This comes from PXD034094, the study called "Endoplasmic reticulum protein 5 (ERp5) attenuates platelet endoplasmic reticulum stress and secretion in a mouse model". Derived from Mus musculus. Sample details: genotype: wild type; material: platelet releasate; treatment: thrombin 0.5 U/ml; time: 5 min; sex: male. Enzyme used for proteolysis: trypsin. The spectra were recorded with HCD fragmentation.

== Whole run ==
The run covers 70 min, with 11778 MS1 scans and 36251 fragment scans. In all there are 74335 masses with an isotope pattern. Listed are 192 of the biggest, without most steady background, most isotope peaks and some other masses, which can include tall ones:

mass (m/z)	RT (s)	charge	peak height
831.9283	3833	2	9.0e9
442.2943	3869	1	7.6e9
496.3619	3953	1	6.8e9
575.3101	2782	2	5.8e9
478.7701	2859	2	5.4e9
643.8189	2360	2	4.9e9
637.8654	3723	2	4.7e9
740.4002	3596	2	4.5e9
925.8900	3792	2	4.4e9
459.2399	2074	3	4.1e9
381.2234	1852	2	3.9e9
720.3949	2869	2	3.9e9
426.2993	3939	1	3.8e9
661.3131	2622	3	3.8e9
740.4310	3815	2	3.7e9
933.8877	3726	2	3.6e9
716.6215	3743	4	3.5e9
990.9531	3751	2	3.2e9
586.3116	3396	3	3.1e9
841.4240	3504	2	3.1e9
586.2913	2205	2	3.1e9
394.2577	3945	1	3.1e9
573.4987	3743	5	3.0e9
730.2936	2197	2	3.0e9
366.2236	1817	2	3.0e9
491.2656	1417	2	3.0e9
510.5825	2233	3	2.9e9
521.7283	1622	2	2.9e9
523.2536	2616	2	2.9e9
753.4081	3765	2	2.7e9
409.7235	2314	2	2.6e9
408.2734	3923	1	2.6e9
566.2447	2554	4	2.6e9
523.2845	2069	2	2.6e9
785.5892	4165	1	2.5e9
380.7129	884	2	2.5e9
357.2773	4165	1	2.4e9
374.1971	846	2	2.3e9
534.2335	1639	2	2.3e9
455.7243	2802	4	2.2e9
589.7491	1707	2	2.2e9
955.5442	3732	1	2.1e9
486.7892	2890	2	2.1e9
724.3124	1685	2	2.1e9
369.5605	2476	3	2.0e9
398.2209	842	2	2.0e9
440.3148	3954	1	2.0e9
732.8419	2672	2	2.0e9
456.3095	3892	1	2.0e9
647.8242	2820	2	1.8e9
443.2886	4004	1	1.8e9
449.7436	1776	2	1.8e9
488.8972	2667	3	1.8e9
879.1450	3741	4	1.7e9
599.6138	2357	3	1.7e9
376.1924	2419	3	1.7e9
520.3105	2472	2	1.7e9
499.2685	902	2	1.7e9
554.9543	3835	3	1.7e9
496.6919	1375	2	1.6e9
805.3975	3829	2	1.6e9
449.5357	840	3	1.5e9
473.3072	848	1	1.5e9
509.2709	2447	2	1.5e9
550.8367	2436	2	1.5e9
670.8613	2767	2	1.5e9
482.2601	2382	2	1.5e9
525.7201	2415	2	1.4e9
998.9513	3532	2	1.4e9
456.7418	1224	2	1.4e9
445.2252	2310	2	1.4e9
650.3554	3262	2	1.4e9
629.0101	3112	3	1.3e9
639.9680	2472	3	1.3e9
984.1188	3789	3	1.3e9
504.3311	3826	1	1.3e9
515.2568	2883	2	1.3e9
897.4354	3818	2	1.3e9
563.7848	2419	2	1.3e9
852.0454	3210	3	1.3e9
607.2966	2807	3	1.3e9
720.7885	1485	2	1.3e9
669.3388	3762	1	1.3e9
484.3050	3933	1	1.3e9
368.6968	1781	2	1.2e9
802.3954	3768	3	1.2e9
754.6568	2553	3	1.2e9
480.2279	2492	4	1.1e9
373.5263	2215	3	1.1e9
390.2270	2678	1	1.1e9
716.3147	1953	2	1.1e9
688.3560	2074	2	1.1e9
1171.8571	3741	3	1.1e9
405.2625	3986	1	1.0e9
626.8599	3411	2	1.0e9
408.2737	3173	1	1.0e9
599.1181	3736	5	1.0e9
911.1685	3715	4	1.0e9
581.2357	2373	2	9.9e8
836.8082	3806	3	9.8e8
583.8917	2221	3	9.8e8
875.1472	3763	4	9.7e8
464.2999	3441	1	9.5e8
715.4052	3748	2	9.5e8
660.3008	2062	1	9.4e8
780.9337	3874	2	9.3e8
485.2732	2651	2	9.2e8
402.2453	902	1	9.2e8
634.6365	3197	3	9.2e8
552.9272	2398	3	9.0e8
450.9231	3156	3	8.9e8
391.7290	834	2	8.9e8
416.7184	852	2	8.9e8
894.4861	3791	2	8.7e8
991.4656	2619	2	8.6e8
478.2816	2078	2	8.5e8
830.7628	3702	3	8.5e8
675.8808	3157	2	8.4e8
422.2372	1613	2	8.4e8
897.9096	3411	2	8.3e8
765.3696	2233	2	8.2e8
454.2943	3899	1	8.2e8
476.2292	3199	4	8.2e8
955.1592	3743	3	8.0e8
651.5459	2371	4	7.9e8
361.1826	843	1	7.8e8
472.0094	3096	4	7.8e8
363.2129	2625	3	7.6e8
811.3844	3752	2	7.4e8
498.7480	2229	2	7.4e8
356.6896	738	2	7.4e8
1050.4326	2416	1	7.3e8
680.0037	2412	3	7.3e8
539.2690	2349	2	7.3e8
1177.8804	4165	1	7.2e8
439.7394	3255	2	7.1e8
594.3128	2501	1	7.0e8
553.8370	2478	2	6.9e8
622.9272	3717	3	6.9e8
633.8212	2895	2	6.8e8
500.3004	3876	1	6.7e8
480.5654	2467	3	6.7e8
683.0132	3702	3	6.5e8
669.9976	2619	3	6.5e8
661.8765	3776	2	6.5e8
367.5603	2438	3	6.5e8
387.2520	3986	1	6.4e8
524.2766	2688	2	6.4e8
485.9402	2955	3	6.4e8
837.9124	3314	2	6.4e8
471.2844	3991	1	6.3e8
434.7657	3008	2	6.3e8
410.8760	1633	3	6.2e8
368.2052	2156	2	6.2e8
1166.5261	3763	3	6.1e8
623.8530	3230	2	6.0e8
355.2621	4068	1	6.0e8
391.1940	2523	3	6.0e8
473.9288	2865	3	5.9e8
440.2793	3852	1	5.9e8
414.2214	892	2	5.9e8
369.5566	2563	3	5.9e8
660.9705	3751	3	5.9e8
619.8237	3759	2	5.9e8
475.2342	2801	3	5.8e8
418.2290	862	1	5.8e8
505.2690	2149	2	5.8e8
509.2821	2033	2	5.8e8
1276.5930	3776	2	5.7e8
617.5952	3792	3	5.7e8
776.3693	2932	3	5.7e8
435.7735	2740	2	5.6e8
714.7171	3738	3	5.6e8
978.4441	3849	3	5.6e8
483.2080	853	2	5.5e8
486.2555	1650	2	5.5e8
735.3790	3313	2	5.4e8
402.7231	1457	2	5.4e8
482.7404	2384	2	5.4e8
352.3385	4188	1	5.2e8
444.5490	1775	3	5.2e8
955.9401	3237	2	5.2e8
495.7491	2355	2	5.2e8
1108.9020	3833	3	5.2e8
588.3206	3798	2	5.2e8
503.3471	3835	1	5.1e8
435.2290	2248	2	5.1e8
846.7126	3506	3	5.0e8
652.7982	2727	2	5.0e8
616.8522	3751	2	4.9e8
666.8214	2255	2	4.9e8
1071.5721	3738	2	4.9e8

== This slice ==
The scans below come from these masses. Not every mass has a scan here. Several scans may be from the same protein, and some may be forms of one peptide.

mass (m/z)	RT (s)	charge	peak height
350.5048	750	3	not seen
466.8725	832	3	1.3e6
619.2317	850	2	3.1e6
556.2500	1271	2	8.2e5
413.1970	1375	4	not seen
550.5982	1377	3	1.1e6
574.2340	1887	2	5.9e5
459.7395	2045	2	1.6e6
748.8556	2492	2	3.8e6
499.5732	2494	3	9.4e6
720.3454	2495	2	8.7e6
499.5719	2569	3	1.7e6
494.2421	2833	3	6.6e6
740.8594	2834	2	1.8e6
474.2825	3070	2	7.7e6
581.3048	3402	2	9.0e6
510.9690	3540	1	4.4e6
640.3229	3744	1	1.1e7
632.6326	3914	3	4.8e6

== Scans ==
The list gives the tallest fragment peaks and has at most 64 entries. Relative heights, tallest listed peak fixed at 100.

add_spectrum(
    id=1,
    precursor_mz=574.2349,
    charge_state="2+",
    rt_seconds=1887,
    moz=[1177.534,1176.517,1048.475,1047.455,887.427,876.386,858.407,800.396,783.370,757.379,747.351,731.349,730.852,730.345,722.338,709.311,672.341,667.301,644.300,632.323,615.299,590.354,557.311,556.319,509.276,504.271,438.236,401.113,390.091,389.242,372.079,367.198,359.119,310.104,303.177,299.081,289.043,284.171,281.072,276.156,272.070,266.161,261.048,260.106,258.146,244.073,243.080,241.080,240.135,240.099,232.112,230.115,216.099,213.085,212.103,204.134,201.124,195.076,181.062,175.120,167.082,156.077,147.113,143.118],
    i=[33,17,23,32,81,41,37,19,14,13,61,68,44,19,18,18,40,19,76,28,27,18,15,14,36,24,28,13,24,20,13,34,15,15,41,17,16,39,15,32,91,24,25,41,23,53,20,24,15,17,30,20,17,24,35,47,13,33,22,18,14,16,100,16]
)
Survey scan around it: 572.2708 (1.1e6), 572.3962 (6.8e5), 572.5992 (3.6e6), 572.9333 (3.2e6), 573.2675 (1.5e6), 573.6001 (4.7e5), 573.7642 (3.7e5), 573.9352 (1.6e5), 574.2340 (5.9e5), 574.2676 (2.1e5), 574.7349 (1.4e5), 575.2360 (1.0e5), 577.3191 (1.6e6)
Potential peptides:
- [-17.0265]-QC[+57.0215]EDQDLEK (good, 90%)
Source protein: Complement component C7 (C7, D3YXF5)
Labelled peaks:
147.113 → y1
244.073 → a2
258.146 → y2-H2O
272.070 → b2
276.156 → y2
359.119 → internal DQD
389.242 → y3
401.113 → b3
504.271 → y4
615.299 → y5-NH3
632.323 → y5
747.351 → y6
876.386 → y7
Likely also present: VC[+57.0215]SQYAAYGK, charge 2, m/z 573.77; its peaks: y2 204.134, b2 260.106, y3 367.198, y4 438.236, y7 800.396, y8 887.427, y9 1047.455

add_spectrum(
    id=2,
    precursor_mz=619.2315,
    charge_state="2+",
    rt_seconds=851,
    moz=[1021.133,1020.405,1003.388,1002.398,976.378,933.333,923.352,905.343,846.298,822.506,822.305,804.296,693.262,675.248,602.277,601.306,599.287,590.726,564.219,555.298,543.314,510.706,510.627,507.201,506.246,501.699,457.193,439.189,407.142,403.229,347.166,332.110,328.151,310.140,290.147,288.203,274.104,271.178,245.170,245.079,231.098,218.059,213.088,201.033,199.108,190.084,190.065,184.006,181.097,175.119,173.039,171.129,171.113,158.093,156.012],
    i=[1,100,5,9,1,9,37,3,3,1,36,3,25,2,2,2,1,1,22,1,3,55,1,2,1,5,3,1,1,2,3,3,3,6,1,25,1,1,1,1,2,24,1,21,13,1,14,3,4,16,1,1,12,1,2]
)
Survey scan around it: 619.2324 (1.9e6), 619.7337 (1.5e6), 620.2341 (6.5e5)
Potential peptides:
- GC[+57.0215]PTEEGC[+57.0215]GDR (firm, 99%)
Source protein: Complement component C7 (C7, D3YXF5)
Labelled peaks:
158.093 → y1-NH3
171.113 → internal PT-CO
175.119 → y1
181.097 → internal PT-H2O
190.065 → a2
199.108 → internal PT
213.088 → internal TE-H2O
218.059 → b2
231.098 → internal TE
290.147 → y2
310.140 → internal PTE-H2O
328.151 → internal PTE
347.166 → y3
457.193 → internal PTEE
501.699 → y9-H2O++
507.201 → y4
510.706 → y9++
564.219 → y5
590.726 → y10++
675.248 → y6-H2O
693.262 → y6
804.296 → y7-H2O
822.305 → y7
905.343 → y8-H2O
923.352 → y8
1002.398 → y9-H2O
1003.388 → y9-NH3
1020.405 → y9

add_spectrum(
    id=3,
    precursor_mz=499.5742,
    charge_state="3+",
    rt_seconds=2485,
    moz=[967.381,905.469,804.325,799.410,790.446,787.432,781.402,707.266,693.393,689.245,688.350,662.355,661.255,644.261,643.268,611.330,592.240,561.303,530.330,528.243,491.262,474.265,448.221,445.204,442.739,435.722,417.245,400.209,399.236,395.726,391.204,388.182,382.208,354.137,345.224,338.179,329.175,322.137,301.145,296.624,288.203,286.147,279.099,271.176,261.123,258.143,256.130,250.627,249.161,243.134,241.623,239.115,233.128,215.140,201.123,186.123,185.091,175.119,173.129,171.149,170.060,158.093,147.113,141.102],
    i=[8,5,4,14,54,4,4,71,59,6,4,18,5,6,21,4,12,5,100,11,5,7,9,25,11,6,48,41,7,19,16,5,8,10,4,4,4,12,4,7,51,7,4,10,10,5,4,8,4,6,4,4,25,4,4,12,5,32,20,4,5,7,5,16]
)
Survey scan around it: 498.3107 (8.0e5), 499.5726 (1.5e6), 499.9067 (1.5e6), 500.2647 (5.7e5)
Potential peptides:
- GKSDGM[+15.9949]DPYIELR (firm, 99%)
Source protein: Chemokine subfamily B Cys-X-Cys (Ppbp, Q9EQI5)
Labelled peaks:
158.093 → y1-NH3
175.119 → y1
186.123 → b2
215.140 → internal IE-CO
233.128 → internal PY-CO
243.134 → internal IE
256.130 → b3-NH3
261.123 → internal PY
271.176 → y2-NH3
288.203 → y2
296.624 → b6++
354.137 → b7++
388.182 → b4
395.726 → y6++
399.236 → y3-H2O
417.245 → y3
445.204 → b5
528.243 → b6-CH4SO
530.330 → y4
592.240 → b6
643.268 → b7-CH4SO
693.393 → y5
707.266 → b7
790.446 → y6
804.325 → b8
905.469 → y7
967.381 → b9

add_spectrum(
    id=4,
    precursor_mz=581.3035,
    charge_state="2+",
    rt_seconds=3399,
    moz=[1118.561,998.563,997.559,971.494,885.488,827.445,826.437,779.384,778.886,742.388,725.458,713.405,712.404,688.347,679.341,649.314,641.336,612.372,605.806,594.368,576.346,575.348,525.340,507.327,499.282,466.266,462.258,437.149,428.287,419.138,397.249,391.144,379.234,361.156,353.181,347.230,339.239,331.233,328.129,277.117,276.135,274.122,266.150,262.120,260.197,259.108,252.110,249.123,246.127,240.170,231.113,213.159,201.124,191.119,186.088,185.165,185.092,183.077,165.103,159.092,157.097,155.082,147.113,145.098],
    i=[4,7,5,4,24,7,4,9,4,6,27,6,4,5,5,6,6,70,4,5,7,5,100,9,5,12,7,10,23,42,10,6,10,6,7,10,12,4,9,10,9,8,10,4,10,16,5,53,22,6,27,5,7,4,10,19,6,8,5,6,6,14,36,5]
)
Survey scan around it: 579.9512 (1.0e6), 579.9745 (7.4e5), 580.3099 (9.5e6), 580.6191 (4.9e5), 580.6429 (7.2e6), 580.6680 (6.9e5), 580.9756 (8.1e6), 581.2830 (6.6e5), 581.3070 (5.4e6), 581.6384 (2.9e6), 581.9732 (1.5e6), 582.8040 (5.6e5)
Potential peptides:
- EFC[+57.0215]LSPPALK (firm, 99%)
Source protein: Complement component C7 (C7, D3YXF5)
Labelled peaks:
147.113 → y1
157.097 → internal SP-CO
185.092 → internal SP
201.124 → internal LS
246.127 → internal C[+57.0215]L-CO
249.123 → a2
259.108 → b2-H2O
260.197 → y2
266.150 → internal PPA
274.122 → internal C[+57.0215]L
277.117 → b2
331.233 → y3
353.181 → internal SPPA
361.156 → internal C[+57.0215]LS
379.234 → internal PPAL
419.138 → b3-H2O
428.287 → y4
437.149 → b3
525.340 → y5
612.372 → y6
725.458 → y7
885.488 → y8

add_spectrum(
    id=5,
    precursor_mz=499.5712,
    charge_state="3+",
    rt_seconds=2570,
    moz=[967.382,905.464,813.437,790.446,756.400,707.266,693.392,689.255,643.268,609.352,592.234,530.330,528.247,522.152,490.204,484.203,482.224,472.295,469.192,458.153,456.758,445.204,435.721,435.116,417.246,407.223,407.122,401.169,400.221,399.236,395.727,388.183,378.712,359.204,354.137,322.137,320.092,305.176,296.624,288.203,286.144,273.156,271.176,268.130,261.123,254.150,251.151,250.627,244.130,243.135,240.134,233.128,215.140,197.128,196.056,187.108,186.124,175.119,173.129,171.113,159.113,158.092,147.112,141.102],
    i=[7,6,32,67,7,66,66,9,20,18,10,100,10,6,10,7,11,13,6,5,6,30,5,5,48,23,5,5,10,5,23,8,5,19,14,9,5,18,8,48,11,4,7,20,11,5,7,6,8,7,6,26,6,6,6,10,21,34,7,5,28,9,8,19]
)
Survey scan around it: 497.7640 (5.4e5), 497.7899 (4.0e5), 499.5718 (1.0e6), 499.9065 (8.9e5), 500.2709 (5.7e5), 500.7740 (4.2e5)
Same precursor as scan 3. The peaks in common include that scan's y1, y2, y3, y4, y5, y6, y6++ and y7.
Potential peptides:
- GKSDGM[+15.9949]DPYIELR (firm, 99%)
Source protein: Chemokine subfamily B Cys-X-Cys (Ppbp, Q9EQI5)
Labelled peaks:
158.092 → y1-NH3
175.119 → y1
186.124 → b2
215.140 → internal IE-CO
233.128 → internal PY-CO
243.135 → internal IE
261.123 → internal PY
271.176 → y2-NH3
273.156 → b3
288.203 → y2
296.624 → b6++
320.092 → internal DGM[+15.9949]
354.137 → b7++
388.183 → b4
395.727 → y6++
399.236 → y3-H2O
400.221 → y3-NH3
407.122 → internal SDGM[+15.9949]
417.246 → y3
435.116 → internal DGM[+15.9949]D
445.204 → b5
530.330 → y4
592.234 → b6
643.268 → b7-CH4SO
689.255 → b7-H2O
693.392 → y5
707.266 → b7
790.446 → y6
905.464 → y7
967.382 → b9

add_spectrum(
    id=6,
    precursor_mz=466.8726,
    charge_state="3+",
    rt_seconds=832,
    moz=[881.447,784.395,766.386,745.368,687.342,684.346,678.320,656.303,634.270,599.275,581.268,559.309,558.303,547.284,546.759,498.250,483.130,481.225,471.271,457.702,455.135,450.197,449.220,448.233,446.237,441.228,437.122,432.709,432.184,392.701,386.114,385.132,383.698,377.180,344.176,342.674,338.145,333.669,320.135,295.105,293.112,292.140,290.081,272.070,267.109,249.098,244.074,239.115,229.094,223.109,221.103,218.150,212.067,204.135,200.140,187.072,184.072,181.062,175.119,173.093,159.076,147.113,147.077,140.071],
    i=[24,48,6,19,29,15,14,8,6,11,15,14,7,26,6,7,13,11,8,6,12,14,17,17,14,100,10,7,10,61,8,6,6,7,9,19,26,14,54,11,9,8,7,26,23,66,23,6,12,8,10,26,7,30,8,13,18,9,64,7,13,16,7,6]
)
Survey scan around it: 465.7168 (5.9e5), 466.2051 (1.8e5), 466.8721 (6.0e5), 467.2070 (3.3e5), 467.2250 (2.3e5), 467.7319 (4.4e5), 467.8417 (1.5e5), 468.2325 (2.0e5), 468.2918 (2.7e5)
Potential peptides:
- EC[+57.0215]NNPPPRDDGK (firm, 99%)
Source protein: Complement component C7 (C7, D3YXF5)
Labelled peaks:
147.113 → y1
204.135 → y2
272.070 → b2-H2O
290.081 → b2
344.176 → y6++
383.698 → y7-H2O++
386.114 → b3-H2O
392.701 → y7++
441.228 → y8++
498.250 → y9++
546.759 → y10-NH3++
581.268 → internal PPRDD
678.320 → internal PPPRDD
687.342 → y6
766.386 → y7-H2O
784.395 → y7
881.447 → y8

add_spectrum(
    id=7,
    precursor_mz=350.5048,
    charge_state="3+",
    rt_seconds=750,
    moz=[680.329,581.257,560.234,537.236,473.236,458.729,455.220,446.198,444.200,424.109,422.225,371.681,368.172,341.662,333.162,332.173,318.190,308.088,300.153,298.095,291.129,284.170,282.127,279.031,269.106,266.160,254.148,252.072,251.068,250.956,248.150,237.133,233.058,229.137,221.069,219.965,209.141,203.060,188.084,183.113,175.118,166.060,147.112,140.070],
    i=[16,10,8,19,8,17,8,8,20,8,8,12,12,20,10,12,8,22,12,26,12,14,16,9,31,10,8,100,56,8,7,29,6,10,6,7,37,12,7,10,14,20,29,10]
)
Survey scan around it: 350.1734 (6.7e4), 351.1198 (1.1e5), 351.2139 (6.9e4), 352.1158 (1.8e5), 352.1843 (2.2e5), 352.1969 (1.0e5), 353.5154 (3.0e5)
Potential peptides:
- MHVVHC[+57.0215]HK picked at isotope +2 (firm, 99%)
Source protein: Complement component C7 (C7, D3YXF5)
Labelled peaks:
147.112 → y1
266.160 → y2-H2O
269.106 → b2
284.170 → y2
291.129 → y4++
368.172 → b3
444.200 → y3
458.729 → y7++
581.257 → y4
680.329 → y5

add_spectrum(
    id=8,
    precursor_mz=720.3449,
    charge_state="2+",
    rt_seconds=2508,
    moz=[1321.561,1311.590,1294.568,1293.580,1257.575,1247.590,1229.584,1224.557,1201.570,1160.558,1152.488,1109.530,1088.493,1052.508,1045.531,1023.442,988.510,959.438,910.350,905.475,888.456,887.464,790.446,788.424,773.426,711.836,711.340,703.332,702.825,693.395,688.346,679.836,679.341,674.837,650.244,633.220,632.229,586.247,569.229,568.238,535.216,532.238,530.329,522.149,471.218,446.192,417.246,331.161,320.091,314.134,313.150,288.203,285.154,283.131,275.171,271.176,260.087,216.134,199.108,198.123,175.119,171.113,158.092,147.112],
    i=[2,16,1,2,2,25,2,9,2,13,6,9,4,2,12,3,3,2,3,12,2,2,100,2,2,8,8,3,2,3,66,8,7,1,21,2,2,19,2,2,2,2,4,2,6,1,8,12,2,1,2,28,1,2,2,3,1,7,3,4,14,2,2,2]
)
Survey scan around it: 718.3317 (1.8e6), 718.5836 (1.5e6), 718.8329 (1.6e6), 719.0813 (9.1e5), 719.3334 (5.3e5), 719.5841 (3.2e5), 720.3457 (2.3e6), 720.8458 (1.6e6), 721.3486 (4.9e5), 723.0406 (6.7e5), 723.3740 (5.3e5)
Against scan 5, the neutral mass is about 57.02 Da lighter. Recurring here: that scan's y1, y2, y3, y4, y5, y6 and y7. Shifted by that mass: scan 5's b3 to 216.134 (b2 here), b4 to 331.161 (b3 here), b6 to 535.216 (b5 here), b7 to 650.244 (b6 here).
Potential peptides:
- KSDGM[+15.9949]DPYIELR (firm, 99%)
Source protein: Chemokine subfamily B Cys-X-Cys (Ppbp, Q9EQI5)
Labelled peaks:
158.092 → y1-NH3
175.119 → y1
198.123 → b2-H2O
199.108 → b2-NH3
216.134 → b2
260.087 → internal SDG
271.176 → y2-NH3
288.203 → y2
313.150 → b3-H2O
314.134 → b3-NH3
320.091 → internal DGM[+15.9949]
331.161 → b3
417.246 → y3
471.218 → b5-CH4SO
530.329 → y4
535.216 → b5
568.238 → b10-NH3++
586.247 → b6-CH4SO
632.229 → b6-H2O
633.220 → b6-NH3
650.244 → b6
688.346 → parent-CH4SO++
693.395 → y5
711.340 → parent-H2O++
711.836 → parent-NH3++
773.426 → y6-NH3
790.446 → y6
887.464 → y7-H2O
905.475 → y7
988.510 → y8-CH4SO
1023.442 → b9
1045.531 → y9-CH4SO
1052.508 → y8
1088.493 → b10-CH4SO
1109.530 → y9
1152.488 → b10
1160.558 → y10-CH4SO
1201.570 → b11-CH4SO
1224.557 → y10
1247.590 → y11-CH4SO
1293.580 → y11-H2O
1294.568 → y11-NH3
1311.590 → y11

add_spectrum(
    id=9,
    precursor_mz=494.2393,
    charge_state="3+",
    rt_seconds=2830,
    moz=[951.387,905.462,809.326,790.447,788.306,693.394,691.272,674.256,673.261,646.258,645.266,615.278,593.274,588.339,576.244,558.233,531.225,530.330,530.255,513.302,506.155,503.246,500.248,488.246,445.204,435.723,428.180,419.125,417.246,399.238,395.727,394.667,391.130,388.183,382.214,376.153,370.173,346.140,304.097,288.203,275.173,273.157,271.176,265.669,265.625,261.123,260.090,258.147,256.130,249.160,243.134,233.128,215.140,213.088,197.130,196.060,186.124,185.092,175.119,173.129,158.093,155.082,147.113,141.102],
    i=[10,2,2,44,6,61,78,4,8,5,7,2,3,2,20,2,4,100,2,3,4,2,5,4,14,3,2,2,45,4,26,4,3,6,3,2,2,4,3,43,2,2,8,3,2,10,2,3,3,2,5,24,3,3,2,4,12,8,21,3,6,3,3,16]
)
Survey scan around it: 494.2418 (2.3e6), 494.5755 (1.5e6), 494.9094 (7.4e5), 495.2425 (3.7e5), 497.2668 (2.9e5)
Relative to scan 5, the neutral mass is about 16.00 Da lighter. Recurring here: that scan's b5, y1, y2, y3, y4, y5, y6 and y6++. Shifted by that mass, divided by the ion's charge: scan 5's b6 to 576.244, b7 to 691.272, b7++ to 346.140, b9 to 951.387.
Potential peptides:
- GKSDGMDPYIELR (firm, 99%)
Source protein: Chemokine subfamily B Cys-X-Cys (Ppbp, Q9EQI5)
Labelled peaks:
158.093 → y1-NH3
175.119 → y1
185.092 → internal DP-CO
186.124 → b2
213.088 → internal DP
215.140 → internal IE-CO
233.128 → internal PY-CO
243.134 → internal IE
256.130 → b3-NH3
260.090 → internal SDG
261.123 → internal PY
265.669 → y4++
271.176 → y2-NH3
273.157 → b3
288.203 → y2
304.097 → internal DGM
346.140 → b7++
370.173 → b4-H2O
376.153 → internal DPY
388.183 → b4
391.130 → internal SDGM
394.667 → b8++
395.727 → y6++
399.238 → y3-H2O
417.246 → y3
419.125 → internal DGMD
428.180 → b5-NH3
445.204 → b5
503.246 → internal PYIE
513.302 → y4-NH3
530.330 → y4
558.233 → b6-H2O
576.244 → b6
673.261 → b7-H2O
691.272 → b7
693.394 → y5
790.447 → y6
951.387 → b9

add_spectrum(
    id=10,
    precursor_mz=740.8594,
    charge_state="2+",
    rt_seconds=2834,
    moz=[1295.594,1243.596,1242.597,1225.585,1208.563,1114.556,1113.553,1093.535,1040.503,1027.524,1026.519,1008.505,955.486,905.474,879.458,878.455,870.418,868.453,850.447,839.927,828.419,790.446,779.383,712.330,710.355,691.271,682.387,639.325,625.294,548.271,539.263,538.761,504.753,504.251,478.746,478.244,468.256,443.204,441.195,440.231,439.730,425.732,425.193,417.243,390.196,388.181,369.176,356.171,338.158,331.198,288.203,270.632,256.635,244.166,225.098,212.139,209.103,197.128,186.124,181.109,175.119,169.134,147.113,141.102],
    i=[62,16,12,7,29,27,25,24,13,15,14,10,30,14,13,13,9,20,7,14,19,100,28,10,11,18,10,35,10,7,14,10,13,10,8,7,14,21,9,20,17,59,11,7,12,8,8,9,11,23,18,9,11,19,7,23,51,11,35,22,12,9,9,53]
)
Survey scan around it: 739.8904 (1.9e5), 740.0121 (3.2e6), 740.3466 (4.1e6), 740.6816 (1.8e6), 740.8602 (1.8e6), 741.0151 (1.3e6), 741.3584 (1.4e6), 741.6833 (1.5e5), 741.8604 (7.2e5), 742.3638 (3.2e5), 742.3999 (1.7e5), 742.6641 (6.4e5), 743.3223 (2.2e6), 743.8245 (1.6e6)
The same neutral mass as scan 9, in a different charge state and at about the same time. Shared peaks include scan 9's b2, b4, b7, y1, y2, y3 and y6.
Potential peptides:
- GKSDGMDPYIELR (firm, 99%)
Source protein: Chemokine subfamily B Cys-X-Cys (Ppbp, Q9EQI5)
Labelled peaks:
175.119 → y1
186.124 → b2
288.203 → y2
388.181 → b4
417.243 → y3
538.761 → y9-NH3++
691.271 → b7
790.446 → y6
905.474 → y7
1093.535 → y9
1208.563 → y10
1295.594 → y11

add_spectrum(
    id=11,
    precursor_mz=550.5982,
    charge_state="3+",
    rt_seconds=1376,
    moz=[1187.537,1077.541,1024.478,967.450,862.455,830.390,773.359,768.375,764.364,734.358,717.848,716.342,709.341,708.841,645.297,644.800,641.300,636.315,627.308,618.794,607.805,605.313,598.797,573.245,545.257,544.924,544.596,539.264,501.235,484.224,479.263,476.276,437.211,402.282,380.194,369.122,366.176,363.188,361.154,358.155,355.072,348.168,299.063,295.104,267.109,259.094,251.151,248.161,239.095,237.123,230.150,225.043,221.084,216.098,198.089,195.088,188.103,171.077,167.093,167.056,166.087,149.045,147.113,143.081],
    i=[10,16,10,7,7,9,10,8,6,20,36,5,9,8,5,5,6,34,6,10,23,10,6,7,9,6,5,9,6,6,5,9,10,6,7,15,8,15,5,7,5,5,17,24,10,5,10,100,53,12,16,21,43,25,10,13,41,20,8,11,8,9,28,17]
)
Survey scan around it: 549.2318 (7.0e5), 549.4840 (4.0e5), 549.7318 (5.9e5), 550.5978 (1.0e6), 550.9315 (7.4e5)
Potential peptides:
- NTYGHGSAKEEIDTK (firm, 99%)
Source protein: Complement component C7 (C7, D3YXF5)
Labelled peaks:
147.113 → y1
167.093 → internal GH-CO
188.103 → a2
195.088 → internal GH
198.089 → b2-H2O
216.098 → b2
230.150 → y2-H2O
248.161 → y2
259.094 → internal EE
361.154 → b3-H2O
363.188 → y3
476.276 → y4
544.596 → parent-H2O+++
544.924 → parent-NH3+++
545.257 → parent-NH3+++ isotope
573.245 → b5
598.797 → y11-H2O++
605.313 → y5
607.805 → y11++
627.308 → y12-H2O++
636.315 → y12++
708.841 → y13-H2O++
709.341 → y13-NH3++
716.342 → y6-H2O
717.848 → y13++
734.358 → y6
768.375 → y14++
862.455 → y7
1077.541 → y10

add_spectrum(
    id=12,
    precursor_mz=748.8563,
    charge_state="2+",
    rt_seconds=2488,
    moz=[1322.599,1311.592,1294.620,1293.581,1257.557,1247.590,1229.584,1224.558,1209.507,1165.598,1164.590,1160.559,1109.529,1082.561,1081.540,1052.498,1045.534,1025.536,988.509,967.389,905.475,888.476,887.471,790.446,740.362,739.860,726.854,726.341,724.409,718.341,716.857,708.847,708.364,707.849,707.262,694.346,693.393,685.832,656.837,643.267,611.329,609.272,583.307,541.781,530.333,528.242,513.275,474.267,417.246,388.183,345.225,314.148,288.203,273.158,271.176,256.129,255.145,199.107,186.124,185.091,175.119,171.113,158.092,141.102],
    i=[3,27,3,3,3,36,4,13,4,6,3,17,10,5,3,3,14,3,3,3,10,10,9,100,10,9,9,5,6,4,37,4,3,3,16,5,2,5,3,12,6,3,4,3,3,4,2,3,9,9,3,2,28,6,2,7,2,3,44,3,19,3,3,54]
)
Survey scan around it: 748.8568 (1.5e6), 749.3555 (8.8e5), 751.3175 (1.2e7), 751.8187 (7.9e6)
Same neutral mass as scan 3, at another charge and at about the same time. The peaks in common include that scan's b9, y1, y2, y3, y4, y5, y6 and y7.
Potential peptides:
- GKSDGM[+15.9949]DPYIELR (firm, 99%)
Source protein: Chemokine subfamily B Cys-X-Cys (Ppbp, Q9EQI5)
Labelled peaks:
158.092 → y1-NH3
175.119 → y1
186.124 → b2
255.145 → b3-H2O
256.129 → b3-NH3
271.176 → y2-NH3
273.158 → b3
288.203 → y2
388.183 → b4
417.246 → y3
528.242 → b6-CH4SO
530.333 → y4
643.267 → b7-CH4SO
693.393 → y5
707.262 → b7
716.857 → parent-CH4SO++
739.860 → parent-H2O++
740.362 → parent-H2O++ isotope
790.446 → y6
887.471 → y7-H2O
905.475 → y7
967.389 → b9
988.509 → y8-CH4SO
1045.534 → y9-CH4SO
1052.498 → y8
1109.529 → y9
1160.559 → y10-CH4SO
1209.507 → b11
1224.558 → y10
1247.590 → y11-CH4SO
1293.581 → y11-H2O
1311.592 → y11
1322.599 → b12

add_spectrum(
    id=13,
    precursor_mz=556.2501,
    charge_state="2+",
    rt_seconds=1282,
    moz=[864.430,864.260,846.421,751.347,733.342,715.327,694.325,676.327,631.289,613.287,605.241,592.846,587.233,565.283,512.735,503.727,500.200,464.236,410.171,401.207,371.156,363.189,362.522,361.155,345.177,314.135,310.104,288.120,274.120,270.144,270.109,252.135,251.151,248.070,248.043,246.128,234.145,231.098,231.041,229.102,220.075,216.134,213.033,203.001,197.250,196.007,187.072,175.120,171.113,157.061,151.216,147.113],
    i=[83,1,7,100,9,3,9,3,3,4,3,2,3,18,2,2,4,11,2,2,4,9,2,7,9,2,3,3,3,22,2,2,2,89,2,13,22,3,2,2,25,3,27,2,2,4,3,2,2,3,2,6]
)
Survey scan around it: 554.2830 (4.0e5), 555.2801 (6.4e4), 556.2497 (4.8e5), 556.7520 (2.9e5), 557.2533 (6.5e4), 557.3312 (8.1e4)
Potential peptides:
- SC[+57.0215]LGETTESK (firm, 99%)
Source protein: Complement component C7 (C7, D3YXF5)
Labelled peaks:
147.113 → y1
171.113 → internal LG
187.072 → internal GE
216.134 → y2-H2O
220.075 → a2
231.098 → internal ET
234.145 → y2
246.128 → internal C[+57.0215]L-CO
248.070 → b2
270.109 → internal GET-H2O
274.120 → internal C[+57.0215]L
288.120 → internal GET
345.177 → y3-H2O
361.155 → b3
363.189 → y3
464.236 → y4
503.727 → y9-H2O++
512.735 → y9++
565.283 → y5
694.325 → y6
733.342 → y7-H2O
751.347 → y7
846.421 → y8-H2O
864.430 → y8

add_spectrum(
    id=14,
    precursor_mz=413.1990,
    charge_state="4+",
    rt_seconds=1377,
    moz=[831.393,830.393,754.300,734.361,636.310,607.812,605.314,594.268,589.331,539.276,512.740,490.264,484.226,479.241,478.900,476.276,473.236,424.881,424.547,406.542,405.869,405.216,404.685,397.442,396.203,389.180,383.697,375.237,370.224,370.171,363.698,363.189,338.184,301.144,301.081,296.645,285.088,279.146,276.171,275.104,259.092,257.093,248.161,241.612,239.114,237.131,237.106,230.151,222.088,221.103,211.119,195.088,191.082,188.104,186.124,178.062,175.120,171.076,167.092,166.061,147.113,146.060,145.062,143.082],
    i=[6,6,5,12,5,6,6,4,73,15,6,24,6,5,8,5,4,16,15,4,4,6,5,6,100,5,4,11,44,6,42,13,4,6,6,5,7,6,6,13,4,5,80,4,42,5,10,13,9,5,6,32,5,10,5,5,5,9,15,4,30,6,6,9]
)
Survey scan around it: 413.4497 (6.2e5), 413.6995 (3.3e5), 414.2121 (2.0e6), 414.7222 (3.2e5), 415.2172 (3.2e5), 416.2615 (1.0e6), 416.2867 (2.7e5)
The same neutral mass as scan 11, in a different charge state and at about the same time. Recurring here: scan 11's y1, y2, y3, y4, y5, y6, y11++ and y12++.
Potential peptides:
- NTYGHGSAKEEIDTK (firm, 99%)
Source protein: Complement component C7 (C7, D3YXF5)
Labelled peaks:
147.113 → y1
188.104 → a2
230.151 → y2-H2O
248.161 → y2
363.189 → y3
424.547 → y12+++
424.881 → y12+++ isotope
476.276 → y4
478.900 → y13+++
539.276 → y10++
605.314 → y5
607.812 → y11++
636.310 → y12++
734.361 → y6

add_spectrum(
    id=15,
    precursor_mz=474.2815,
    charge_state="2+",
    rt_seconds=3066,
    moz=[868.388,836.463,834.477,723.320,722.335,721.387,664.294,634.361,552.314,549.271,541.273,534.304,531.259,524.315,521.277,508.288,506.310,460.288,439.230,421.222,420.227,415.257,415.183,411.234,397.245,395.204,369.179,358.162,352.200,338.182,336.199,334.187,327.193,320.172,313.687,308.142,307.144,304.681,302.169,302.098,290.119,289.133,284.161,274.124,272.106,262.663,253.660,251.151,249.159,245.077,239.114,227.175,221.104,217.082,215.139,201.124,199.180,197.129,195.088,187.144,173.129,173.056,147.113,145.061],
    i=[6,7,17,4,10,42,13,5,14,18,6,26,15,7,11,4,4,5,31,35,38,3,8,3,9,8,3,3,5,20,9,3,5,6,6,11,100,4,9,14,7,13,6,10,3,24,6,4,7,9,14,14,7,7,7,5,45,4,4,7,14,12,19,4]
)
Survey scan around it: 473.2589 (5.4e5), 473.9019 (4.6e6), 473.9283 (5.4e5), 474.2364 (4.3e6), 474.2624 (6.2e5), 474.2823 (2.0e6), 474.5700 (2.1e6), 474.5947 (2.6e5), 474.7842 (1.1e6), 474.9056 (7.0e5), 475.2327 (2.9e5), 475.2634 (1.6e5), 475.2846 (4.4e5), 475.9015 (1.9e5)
Potential peptides:
- ILSLTIC[+57.0215]K (firm, 99%)
Source protein: Complement component C7 (C7, D3YXF5)
Labelled peaks:
147.113 → y1
199.180 → a2
227.175 → b2
284.161 → internal SLT-H2O
289.133 → y2-H2O
290.119 → y2-NH3
302.169 → internal SLT
307.144 → y2
415.257 → internal LSLT
420.227 → y3
521.277 → y4
634.361 → y5
721.387 → y6
834.477 → y7
Likely also present: SLHTLFGDELC[+57.0215]K, charge 3, m/z 473.90; its peaks: b2 201.124, b3 338.182, b4 439.230, y4 549.271, b5 552.314, y5 664.294, y7 868.388

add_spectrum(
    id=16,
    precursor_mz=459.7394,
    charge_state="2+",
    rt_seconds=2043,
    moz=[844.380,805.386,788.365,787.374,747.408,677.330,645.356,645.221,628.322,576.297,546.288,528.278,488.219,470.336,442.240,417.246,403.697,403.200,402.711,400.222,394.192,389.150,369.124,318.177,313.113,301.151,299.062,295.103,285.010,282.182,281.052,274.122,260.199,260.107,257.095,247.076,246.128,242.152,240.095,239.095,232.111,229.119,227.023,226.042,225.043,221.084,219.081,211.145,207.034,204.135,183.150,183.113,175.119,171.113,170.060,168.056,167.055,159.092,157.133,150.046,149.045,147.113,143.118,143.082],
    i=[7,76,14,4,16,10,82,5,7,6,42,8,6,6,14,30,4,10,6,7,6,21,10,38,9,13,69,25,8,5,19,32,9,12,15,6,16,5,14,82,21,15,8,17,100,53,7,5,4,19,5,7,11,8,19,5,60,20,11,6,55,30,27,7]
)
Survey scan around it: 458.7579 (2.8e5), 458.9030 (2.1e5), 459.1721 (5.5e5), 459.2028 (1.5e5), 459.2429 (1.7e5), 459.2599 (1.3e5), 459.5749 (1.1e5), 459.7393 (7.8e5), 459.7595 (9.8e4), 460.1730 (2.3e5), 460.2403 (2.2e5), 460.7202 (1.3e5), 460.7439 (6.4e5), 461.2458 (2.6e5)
Potential peptides:
- IC[+57.0215]VEVNGK (firm, 99%)
Source protein: Complement component C7 (C7, D3YXF5)
Labelled peaks:
147.113 → y1
204.135 → y2
246.128 → a2
274.122 → b2
301.151 → y3-NH3
318.177 → y3
389.150 → internal C[+57.0215]VE
394.192 → y7-H2O++
400.222 → y4-NH3
403.200 → y7++
417.246 → y4
488.219 → internal C[+57.0215]VEV
528.278 → y5-H2O
546.288 → y5
645.356 → y6
787.374 → y7-H2O
788.365 → y7-NH3
805.386 → y7

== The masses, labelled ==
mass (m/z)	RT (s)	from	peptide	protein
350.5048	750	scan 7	MHVVHC[+57.0215]HK picked at isotope +2	C7
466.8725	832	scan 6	EC[+57.0215]NNPPPRDDGK	C7
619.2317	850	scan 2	GC[+57.0215]PTEEGC[+57.0215]GDR	C7
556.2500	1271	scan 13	SC[+57.0215]LGETTESK	C7
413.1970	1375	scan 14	NTYGHGSAKEEIDTK	C7
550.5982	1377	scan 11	NTYGHGSAKEEIDTK	C7
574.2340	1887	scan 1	[-17.0265]-QC[+57.0215]EDQDLEK	C7
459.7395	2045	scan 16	IC[+57.0215]VEVNGK	C7
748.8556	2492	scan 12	GKSDGM[+15.9949]DPYIELR	Ppbp
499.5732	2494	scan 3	GKSDGM[+15.9949]DPYIELR	Ppbp
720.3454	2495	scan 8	KSDGM[+15.9949]DPYIELR	Ppbp
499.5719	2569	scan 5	GKSDGM[+15.9949]DPYIELR	Ppbp
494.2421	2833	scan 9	GKSDGMDPYIELR	Ppbp
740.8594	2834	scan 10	GKSDGMDPYIELR	Ppbp
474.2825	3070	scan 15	ILSLTIC[+57.0215]K	C7
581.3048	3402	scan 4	EFC[+57.0215]LSPPALK	C7
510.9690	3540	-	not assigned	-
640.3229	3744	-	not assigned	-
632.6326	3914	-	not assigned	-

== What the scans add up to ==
- Scans 1, 2, 4, 6, 7, 11, 13, 14, 15 and 16: 9 peptides of Complement component C7 (C7, D3YXF5). These scans cover residues 78-88, 229-243, 522-552, 569-578, 738-753 and 805-812 of its 845 residues.
- Scans 3, 5, 8, 9, 10 and 12: 2 peptides of Chemokine subfamily B Cys-X-Cys (Ppbp, Q9EQI5). These scans cover residues 39-51 of its 113 residues.